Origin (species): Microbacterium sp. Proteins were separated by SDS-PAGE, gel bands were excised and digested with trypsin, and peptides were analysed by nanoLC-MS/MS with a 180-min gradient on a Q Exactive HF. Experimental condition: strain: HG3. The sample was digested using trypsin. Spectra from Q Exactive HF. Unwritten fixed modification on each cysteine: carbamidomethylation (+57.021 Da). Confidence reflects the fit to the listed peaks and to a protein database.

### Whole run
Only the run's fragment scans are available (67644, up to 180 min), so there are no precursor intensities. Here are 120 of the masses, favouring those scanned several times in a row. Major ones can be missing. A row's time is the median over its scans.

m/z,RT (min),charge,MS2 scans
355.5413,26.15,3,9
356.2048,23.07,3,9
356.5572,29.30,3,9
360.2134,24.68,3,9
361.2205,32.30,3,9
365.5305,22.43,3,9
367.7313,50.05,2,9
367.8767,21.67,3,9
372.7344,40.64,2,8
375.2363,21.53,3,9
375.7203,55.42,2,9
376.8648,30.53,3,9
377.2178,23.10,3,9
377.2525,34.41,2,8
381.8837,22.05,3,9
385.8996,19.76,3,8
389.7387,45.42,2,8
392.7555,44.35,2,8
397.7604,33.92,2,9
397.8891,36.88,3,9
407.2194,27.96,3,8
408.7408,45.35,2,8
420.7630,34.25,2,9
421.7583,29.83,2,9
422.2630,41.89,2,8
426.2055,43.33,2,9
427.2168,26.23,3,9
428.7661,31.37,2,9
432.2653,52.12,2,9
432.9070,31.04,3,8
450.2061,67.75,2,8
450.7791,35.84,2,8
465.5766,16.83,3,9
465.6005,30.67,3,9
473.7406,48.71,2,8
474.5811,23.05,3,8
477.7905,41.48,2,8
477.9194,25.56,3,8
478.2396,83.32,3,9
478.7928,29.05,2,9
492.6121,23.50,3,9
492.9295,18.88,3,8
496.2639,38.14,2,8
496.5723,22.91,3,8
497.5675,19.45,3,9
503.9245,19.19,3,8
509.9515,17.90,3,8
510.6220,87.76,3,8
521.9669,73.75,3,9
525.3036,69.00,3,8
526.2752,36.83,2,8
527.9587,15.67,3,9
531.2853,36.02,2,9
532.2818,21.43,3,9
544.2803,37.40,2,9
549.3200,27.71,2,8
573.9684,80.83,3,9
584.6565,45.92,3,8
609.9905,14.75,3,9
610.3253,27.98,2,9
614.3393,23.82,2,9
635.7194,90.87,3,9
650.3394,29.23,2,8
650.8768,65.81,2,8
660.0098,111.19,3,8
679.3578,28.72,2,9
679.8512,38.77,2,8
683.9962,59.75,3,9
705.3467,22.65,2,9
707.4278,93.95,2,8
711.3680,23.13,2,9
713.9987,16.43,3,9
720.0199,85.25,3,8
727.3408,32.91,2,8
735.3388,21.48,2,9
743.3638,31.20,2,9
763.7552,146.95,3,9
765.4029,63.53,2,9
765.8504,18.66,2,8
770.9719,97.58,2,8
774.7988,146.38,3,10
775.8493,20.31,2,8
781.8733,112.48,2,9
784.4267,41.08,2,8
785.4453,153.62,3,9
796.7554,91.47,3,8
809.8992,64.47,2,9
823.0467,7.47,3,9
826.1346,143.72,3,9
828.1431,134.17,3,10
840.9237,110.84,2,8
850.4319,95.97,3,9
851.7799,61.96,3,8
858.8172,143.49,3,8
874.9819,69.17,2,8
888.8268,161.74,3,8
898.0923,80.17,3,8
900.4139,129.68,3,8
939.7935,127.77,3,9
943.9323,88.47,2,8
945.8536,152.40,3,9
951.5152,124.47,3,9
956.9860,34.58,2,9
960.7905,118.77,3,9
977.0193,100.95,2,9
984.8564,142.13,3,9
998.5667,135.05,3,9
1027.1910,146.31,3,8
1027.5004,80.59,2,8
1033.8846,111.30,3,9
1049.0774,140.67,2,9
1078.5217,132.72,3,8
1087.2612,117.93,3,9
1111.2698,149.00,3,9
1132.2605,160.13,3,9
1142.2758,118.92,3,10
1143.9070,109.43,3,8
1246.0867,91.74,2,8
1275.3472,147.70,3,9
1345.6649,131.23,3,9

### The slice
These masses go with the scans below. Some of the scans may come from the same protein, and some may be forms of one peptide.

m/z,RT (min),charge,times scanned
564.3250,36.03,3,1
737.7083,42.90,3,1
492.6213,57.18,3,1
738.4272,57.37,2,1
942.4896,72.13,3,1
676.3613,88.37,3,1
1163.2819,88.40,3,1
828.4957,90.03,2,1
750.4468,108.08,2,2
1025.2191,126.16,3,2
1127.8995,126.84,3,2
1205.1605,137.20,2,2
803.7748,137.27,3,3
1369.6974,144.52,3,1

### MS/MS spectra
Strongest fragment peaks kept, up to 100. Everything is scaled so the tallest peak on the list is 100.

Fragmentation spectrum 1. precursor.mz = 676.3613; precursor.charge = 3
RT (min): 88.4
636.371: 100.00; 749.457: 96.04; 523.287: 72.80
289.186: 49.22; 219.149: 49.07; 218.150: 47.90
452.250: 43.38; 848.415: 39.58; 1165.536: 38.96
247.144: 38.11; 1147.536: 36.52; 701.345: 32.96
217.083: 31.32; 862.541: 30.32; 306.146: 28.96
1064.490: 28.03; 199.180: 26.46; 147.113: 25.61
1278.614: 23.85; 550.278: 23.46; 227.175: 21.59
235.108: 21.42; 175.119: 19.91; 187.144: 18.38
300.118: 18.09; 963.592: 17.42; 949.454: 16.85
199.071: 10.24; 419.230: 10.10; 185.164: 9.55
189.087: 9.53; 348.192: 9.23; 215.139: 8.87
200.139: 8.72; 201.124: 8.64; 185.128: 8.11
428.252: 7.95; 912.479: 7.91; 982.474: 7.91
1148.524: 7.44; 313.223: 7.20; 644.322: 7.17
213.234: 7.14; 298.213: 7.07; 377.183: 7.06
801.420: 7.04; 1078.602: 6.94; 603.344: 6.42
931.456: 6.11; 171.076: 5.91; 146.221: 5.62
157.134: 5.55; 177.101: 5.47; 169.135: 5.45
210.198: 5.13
Ions assigned: {"y1": 147.113, "internal AL-28": 157.134, "internal AL": 185.128, "internal TL-28": 187.144, "internal SE-28": 189.087, "internal SE-18": 199.071, "internal LL-28": 199.180, "b2": 200.139, "y2-17": 201.124, "internal TL": 215.139, "internal SE": 217.083, "y2": 218.150, "internal LL": 227.175, "internal AY": 235.108, "y3": 289.186, "internal LLA": 298.213, "internal GFT": 306.146, "b3": 313.223, "internal LAY": 348.192, "internal AYAA": 377.183, "internal LAYA": 419.230, "b4": 428.252, "y4": 452.250, "y5": 523.287, "y6": 636.371, "b6": 644.322, "b7": 701.345, "y7": 749.457, "b8": 848.415, "y8": 862.541, "b9-18": 931.456, "b9": 949.454, "y9": 963.592, "b10": 1064.490, "y10": 1078.602, "b11-18": 1147.536, "b11": 1165.536, "b12": 1278.614}
Interpretation: KALDSEGFTDTLLLAYAAK (confidence 99%)

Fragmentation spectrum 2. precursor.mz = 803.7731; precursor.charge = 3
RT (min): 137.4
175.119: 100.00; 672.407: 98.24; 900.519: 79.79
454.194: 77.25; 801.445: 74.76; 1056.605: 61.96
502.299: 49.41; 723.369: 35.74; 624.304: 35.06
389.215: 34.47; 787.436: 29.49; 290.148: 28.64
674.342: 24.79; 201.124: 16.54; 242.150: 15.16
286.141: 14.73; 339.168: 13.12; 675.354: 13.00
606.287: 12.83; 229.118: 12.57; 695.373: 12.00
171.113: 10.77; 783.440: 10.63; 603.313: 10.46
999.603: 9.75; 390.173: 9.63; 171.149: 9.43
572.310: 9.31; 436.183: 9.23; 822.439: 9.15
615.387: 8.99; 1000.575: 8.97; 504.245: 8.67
Ions assigned: {"internal IG": 171.113, "y1": 175.119, "internal DL-28": 201.124, "internal DL": 229.118, "b3": 242.150, "internal DLG": 286.141, "y2": 290.148, "internal PGPS": 339.168, "b4": 389.215, "internal PGPSD": 454.194, "y4": 502.299, "b5": 504.245, "y5": 615.387, "y6": 672.407, "b7": 674.342, "y7-18": 783.440, "b8": 787.436, "y7": 801.445, "y8": 900.519, "y9": 999.603, "y10": 1056.605}
Interpretation: AIGFDLGIPGPSDLGVVEGLLVDR (confidence 85%); else AIGFDLGIPGPSDLGVVEGLIVDR (confidence 10%)
The sequence fits with Ile and with Leu.
Protein: UDP-N-acetylmuramoylalanine--D-glutamate ligase (murD, A0AAJ5VDN7, Microbacterium maritypicum)

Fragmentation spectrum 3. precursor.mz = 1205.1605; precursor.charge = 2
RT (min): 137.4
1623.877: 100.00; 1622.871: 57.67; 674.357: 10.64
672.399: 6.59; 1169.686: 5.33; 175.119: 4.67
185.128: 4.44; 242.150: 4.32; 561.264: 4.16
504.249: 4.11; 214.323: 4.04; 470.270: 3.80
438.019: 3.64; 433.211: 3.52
Same neutral mass as scan 2, at another charge and at about the same time. Shared peaks include scan 2's b3, b5, b7, y1 and y6.
Ions assigned: {"y1": 175.119, "b2": 185.128, "b3": 242.150, "internal IGFD": 433.211, "b5": 504.249, "y6": 672.399, "b7": 674.357, "y11": 1169.686, "y16": 1622.871, "y16 M+1": 1623.877}
Interpretation: AIGFDLGIPGPSDLGVVEGLLVDR (confidence 80%); else AIGFDLGIPGPSDLGVVEGLIVDR (confidence 10%)
The sequence fits with Ile and with Leu.
Protein: UDP-N-acetylmuramoylalanine--D-glutamate ligase (murD, A0AAJ5VDN7, Microbacterium maritypicum)

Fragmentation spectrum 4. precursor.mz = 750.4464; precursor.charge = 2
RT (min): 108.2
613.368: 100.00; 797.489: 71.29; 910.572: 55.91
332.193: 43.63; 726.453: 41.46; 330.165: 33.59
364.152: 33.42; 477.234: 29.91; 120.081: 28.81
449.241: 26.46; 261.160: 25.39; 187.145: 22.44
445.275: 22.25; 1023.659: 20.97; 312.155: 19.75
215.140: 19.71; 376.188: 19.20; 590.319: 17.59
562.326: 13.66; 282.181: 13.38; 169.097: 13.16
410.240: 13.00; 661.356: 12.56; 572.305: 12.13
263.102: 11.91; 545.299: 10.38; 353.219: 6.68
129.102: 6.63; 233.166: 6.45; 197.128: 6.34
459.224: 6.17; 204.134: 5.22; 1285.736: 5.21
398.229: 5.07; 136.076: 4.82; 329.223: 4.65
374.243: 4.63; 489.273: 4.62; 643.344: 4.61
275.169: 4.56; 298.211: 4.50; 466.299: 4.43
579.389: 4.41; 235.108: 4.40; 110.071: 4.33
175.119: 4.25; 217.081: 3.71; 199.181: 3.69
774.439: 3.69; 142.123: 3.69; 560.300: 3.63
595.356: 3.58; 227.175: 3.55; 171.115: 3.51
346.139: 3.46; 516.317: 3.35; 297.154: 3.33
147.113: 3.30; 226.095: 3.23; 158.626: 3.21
Ions assigned: {"Imm-F": 120.081, "y1-18": 129.102, "y1": 147.113, "internal PA": 169.097, "internal IG": 171.115, "a2": 187.145, "b2-18": 197.128, "internal LL-28": 199.181, "y2": 204.134, "b2": 215.140, "internal TD": 217.081, "internal LL": 227.175, "internal FL-28": 233.166, "internal DF-28": 235.108, "internal FL": 261.160, "internal DF": 263.102, "y3": 275.169, "internal ALP": 282.181, "internal LLA": 298.211, "b3-18": 312.155, "b3": 330.165, "y4": 332.193, "internal TDF-18": 346.139, "internal ALPA": 353.219, "internal TDF": 364.152, "internal FLL": 374.243, "internal DFL": 376.188, "internal PAIGA": 410.240, "y5": 445.275, "a4": 449.241, "b4-18": 459.224, "b4": 477.234, "internal DFLL": 489.273, "y6": 516.317, "a5": 562.326, "b5-18": 572.305, "b5": 590.319, "y7": 613.368, "y8": 726.453, "b7": 774.439, "y9": 797.489, "y10": 910.572, "y11": 1023.659, "y13": 1285.736}
Interpretation: ITDFLLALPAIGAGK (confidence 99%)
Protein: Guanylate kinase (gmk, A0ACD4BBA9, Microbacterium maritypicum)

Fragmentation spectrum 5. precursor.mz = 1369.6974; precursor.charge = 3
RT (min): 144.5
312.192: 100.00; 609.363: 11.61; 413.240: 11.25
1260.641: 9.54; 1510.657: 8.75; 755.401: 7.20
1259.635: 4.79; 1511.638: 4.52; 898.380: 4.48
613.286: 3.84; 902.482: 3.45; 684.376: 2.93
Ions assigned: {"y3": 312.192, "y4": 413.240, "y6": 609.363, "internal PGTEEV": 613.286, "b6": 684.376, "b7": 755.401, "b8": 902.482, "b12": 1259.635}
Interpretation: AWIEALAFTANAPSGLYLVPEPAESGTEPGTEEVPVTPPV (confidence 60%)

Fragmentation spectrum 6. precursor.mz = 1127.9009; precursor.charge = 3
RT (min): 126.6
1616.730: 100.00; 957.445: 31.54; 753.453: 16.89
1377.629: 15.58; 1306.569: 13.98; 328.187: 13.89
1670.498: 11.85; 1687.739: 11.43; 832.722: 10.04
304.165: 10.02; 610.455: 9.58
Ions assigned: {"y2": 304.165, "b3": 328.187, "b8": 753.453, "y8": 957.445, "y11": 1306.569, "y12": 1377.629, "y15": 1616.730}
Interpretation: VVEIAAGIVDDEGTVLLAPAAASFDQFSGYAER (confidence 90%)
Protein: UDP-N-acetylmuramoylalanine--D-glutamate ligase (murD, A0AAJ5VDN7, Microbacterium maritypicum)

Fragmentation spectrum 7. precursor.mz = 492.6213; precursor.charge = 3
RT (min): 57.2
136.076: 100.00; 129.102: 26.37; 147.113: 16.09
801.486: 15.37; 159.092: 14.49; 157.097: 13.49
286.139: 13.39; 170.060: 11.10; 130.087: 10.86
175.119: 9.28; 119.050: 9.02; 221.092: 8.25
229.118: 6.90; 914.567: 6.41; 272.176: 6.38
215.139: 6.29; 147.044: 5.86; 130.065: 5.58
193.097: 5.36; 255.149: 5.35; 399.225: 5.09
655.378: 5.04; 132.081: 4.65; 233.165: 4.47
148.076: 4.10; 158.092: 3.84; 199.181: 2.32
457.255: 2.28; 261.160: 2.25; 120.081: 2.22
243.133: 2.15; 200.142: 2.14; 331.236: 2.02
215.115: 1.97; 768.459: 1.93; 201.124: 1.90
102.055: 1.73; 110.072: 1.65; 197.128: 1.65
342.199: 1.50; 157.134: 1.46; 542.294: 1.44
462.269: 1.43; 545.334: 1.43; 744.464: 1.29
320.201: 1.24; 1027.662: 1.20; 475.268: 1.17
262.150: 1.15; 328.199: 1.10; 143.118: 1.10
Ions assigned: {"Imm-E": 102.055, "y1-18": 129.102, "y1-17": 130.087, "Imm-Y": 136.076, "y1": 147.113, "internal GV": 157.097, "a2": 193.097, "internal AK": 200.142, "internal VE-28": 201.124, "internal EL-28": 215.139, "b2": 221.092, "internal VE": 229.118, "internal EL": 243.133, "internal GVE": 286.139, "y3": 331.236, "internal GVEL": 399.225, "y5": 545.334, "y7": 744.464, "y8": 801.486, "y9": 914.567, "y10": 1027.662}
Interpretation: YGVELIGAKVDAIK (confidence 99%)

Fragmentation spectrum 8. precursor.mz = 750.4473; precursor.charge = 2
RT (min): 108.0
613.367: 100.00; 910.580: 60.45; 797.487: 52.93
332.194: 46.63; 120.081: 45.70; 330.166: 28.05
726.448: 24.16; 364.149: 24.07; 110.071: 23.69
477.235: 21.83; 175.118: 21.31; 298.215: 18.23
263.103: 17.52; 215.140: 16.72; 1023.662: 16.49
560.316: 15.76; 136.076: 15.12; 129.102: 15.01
Same precursor as scan 4 and at about the same time. Recurring here: scan 4's b3, b4, y4, y7, y8, y9, y10 and y11.
Ions assigned: {"Imm-F": 120.081, "y1-18": 129.102, "b2": 215.140, "internal DF": 263.103, "internal LLA": 298.215, "b3": 330.166, "y4": 332.194, "internal TDF": 364.149, "b4": 477.235, "y7": 613.367, "y8": 726.448, "y9": 797.487, "y10": 910.580, "y11": 1023.662}
Interpretation: ITDFLLALPAIGAGK (confidence 99%)
Protein: Guanylate kinase (gmk, A0ACD4BBA9, Microbacterium maritypicum)

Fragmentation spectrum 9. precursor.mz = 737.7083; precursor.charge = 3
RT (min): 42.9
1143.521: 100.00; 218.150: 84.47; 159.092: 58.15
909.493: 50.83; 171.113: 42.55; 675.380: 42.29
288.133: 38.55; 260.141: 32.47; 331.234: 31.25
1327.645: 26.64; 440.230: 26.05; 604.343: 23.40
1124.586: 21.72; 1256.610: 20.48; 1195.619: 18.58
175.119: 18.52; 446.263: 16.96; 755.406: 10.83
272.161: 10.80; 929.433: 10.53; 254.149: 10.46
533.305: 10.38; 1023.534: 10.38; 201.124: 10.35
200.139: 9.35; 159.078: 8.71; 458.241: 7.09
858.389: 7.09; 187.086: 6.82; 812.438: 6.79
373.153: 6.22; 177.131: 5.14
Ions assigned: {"internal AS": 159.078, "Imm-W": 159.092, "b2": 171.113, "y1": 175.119, "internal KA": 200.139, "internal SL": 201.124, "b3-18": 254.149, "internal TW-28": 260.141, "b3": 272.161, "internal TW": 288.133, "b4-18": 440.230, "b4": 458.241, "y5": 533.305, "y6": 604.343, "y7": 675.380, "y8": 812.438, "y9": 909.493, "y10": 1023.534, "y11": 1124.586, "y12": 1195.619}
Interpretation: GITWIDDSKATNPHAAASSLR (confidence 99%)
Protein: UDP-N-acetylmuramoylalanine--D-glutamate ligase (murD, A0AAJ5VDN7, Microbacterium maritypicum)

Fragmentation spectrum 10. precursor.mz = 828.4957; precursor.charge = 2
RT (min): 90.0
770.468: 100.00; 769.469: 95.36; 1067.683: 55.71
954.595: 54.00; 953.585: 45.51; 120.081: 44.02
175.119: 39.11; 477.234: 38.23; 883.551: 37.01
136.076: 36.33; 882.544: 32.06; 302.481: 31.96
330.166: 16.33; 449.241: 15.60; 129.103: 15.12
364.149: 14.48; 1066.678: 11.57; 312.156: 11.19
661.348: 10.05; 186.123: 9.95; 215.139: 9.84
Against scan 8, the neutral mass is about 156.10 Da heavier. The peaks in common include that scan's b2, b3 and b4. Moved by the same mass: scan 8's y7 to 769.469 (y8 here), y8 to 882.544 (y9 here), y9 to 953.585 (y10 here), y10 to 1066.678 (y11 here).
Ions assigned: {"Imm-F": 120.081, "y1": 175.119, "internal GK": 186.123, "b2": 215.139, "b3-18": 312.156, "b3": 330.166, "internal TDF": 364.149, "a4": 449.241, "b4": 477.234, "y8": 769.469, "y9": 882.544, "y10": 953.585, "y10 M+1": 954.595, "y11": 1066.678}
Interpretation: ITDFLLALPAIGAGKR (confidence 99%)
Protein: Guanylate kinase (gmk, A0ACD4BBA9, Microbacterium maritypicum)

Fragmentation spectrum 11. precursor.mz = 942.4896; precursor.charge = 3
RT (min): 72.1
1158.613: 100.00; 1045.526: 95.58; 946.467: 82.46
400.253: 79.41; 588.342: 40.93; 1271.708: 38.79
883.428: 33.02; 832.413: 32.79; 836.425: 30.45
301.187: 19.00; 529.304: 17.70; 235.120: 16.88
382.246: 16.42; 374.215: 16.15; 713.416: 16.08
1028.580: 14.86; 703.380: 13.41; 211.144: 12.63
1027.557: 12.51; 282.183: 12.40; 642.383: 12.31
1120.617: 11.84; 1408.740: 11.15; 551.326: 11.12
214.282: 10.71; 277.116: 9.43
Ions assigned: {"internal EF": 277.116, "b3": 301.187, "b4-18": 382.246, "b4": 400.253, "b5": 529.304, "y6": 588.342, "b6": 642.383, "y7": 703.380, "b7": 713.416, "y8": 832.413, "y9": 946.467, "y10": 1045.526, "y11": 1158.613, "y12": 1271.708, "y13": 1408.740}
Interpretation: TAKVELAAQNEFDHLIVNEDVATAAR (confidence 99%)
Protein: Guanylate kinase (gmk, A0ACD4BBA9, Microbacterium maritypicum)

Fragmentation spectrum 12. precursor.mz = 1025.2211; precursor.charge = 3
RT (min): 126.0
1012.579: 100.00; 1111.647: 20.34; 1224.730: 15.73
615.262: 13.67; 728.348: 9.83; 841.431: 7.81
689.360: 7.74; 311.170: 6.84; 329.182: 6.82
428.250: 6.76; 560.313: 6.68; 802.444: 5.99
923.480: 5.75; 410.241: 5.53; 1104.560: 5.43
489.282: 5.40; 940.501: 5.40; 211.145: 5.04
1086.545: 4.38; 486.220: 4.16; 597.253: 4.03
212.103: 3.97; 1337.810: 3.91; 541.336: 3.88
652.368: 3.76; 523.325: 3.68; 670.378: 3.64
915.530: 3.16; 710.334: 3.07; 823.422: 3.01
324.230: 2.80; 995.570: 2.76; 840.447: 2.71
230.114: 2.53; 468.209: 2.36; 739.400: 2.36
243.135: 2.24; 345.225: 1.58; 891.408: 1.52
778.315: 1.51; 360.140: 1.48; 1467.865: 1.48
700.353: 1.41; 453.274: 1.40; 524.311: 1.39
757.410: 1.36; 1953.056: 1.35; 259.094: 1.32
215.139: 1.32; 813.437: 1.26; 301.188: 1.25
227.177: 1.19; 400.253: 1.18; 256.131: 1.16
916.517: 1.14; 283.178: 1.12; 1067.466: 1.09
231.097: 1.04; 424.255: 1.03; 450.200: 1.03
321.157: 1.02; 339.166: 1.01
Ions assigned: {"internal PL": 211.145, "b3-18": 212.103, "internal LE-28": 215.139, "internal IL": 227.177, "b3": 230.114, "internal TE": 231.097, "internal LE": 243.135, "internal PGT": 256.131, "internal EE": 259.094, "a4": 301.188, "b4-18": 311.170, "internal PLL": 324.230, "b4": 329.182, "y3": 345.225, "internal TEE": 360.140, "a5": 400.253, "b5-18": 410.241, "b5": 428.250, "internal PLLE": 453.274, "internal PGTTE": 486.220, "y5": 489.282, "b6-18": 523.325, "internal PLLEA": 524.311, "b6": 541.336, "y6": 560.313, "internal PGTTEE": 615.262, "b7-18": 652.368, "b7": 670.378, "y7": 689.360, "b8-18": 739.400, "b8": 757.410, "y8": 802.444, "b9-18": 840.447, "y9": 915.530, "y10": 1012.579, "b11-18": 1104.560, "y11": 1111.647, "y12": 1224.730, "y13": 1337.810}
Interpretation: GATVVLESTTYPGTTEEILVPLLEAGSGLR (confidence 90%)

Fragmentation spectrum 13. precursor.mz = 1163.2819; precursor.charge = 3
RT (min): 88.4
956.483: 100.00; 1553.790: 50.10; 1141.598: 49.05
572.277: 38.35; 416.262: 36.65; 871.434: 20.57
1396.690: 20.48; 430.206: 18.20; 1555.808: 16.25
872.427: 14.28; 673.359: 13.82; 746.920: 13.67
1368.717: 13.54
Ions assigned: {"y4": 416.262, "b4": 430.206, "b6": 572.277, "y7": 673.359, "b9": 871.434, "y10": 956.483, "y12": 1141.598, "y14": 1368.717}
Interpretation: RSADAAPTTPGALADGTPVALLANLGKPADAADAVAR at M+2 (confidence 50%); else RSADAAPTTPGALADGTPVALLAN(deam)LGKPADAADAVAR at M+1 (confidence 5%)
Deamidation and a 13C precursor both add about 1 Da.

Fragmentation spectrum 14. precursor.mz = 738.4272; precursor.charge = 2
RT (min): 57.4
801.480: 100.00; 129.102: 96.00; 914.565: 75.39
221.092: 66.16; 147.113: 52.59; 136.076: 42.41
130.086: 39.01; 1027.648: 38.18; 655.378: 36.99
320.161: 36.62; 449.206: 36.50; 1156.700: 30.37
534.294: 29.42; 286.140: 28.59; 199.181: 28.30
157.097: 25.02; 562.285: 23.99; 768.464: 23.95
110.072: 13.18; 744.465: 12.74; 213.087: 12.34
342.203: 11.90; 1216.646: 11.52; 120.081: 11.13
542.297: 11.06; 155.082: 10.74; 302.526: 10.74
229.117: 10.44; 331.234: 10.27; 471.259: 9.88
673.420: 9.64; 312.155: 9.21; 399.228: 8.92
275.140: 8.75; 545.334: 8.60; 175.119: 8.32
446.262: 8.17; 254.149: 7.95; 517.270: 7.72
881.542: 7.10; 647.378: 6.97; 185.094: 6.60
The same neutral mass as scan 7, at another charge and at about the same time. Recurring here: scan 7's b2, y1, y3, y5, y7, y8, y9 and y10.
Ions assigned: {"y1-18": 129.102, "y1-17": 130.086, "Imm-Y": 136.076, "y1": 147.113, "internal GV": 157.097, "b2": 221.092, "internal VE": 229.117, "internal GVE": 286.140, "b3": 320.161, "y3": 331.234, "internal VEL": 342.203, "y4": 446.262, "b4": 449.206, "a5": 534.294, "y5": 545.334, "b5": 562.285, "y6": 673.420, "y7": 744.465, "y8": 801.480, "y9": 914.565, "y10": 1027.648, "y11": 1156.700, "b12": 1216.646}
Interpretation: YGVELIGAKVDAIK (confidence 99%)

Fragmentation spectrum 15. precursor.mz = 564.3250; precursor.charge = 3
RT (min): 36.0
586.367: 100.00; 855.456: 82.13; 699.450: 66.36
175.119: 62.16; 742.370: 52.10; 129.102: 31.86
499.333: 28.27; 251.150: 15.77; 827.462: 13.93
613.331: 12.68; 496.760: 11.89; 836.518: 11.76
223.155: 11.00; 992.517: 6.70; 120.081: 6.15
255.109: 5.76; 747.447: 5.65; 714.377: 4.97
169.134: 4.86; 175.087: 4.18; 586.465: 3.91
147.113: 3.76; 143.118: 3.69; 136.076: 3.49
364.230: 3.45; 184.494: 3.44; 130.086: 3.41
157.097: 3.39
Ions assigned: {"y1": 175.119, "internal LH-28": 223.155, "internal LH": 251.150, "b2-17": 255.109, "b8^2": 496.760, "y4": 499.333, "y5": 586.367, "b5": 613.331, "y6": 699.450, "a6": 714.377, "b6": 742.370, "a7": 827.462, "y7": 836.518, "b7": 855.456, "b8": 992.517}
Interpretation: DRVLEELHISPVKR (confidence 99%)
Protein: Guanylate kinase (gmk, A0ACD4BBA9, Microbacterium maritypicum)

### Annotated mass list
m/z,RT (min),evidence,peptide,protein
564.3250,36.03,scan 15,DRVLEELHISPVKR,gmk
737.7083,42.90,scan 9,GITWIDDSKATNPHAAASSLR,murD
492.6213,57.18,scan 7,YGVELIGAKVDAIK,-
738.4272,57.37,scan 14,YGVELIGAKVDAIK,-
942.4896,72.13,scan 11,TAKVELAAQNEFDHLIVNEDVATAAR,gmk
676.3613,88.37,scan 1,KALDSEGFTDTLLLAYAAK,-
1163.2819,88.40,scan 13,RSADAAPTTPGALADGTPVALLANLGKPADAADAVAR at M+2 (uncertain),-
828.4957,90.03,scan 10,ITDFLLALPAIGAGKR,gmk
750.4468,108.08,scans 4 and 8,ITDFLLALPAIGAGK,gmk
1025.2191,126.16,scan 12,GATVVLESTTYPGTTEEILVPLLEAGSGLR,-
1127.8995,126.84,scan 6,VVEIAAGIVDDEGTVLLAPAAASFDQFSGYAER,murD
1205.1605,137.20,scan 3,AIGFDLGIPGPSDLGVVEGLLVDR (I or L uncertain),murD
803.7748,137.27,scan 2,AIGFDLGIPGPSDLGVVEGLLVDR,murD
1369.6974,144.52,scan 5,AWIEALAFTANAPSGLYLVPEPAESGTEPGTEEVPVTPPV (uncertain),-

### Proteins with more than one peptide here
- Scans 2, 3, 6 and 9: 3 peptides of UDP-N-acetylmuramoylalanine--D-glutamate ligase (murD, A0AAJ5VDN7, Microbacterium maritypicum). These scans cover residues 267-290, 362-382 and 452-484 of its 511 residues.
- Scans 4, 8, 10, 11 and 15: 4 peptides of Guanylate kinase (gmk, A0ACD4BBA9, Microbacterium maritypicum). These scans cover residues 61-90 and 267-292 of its 303 residues.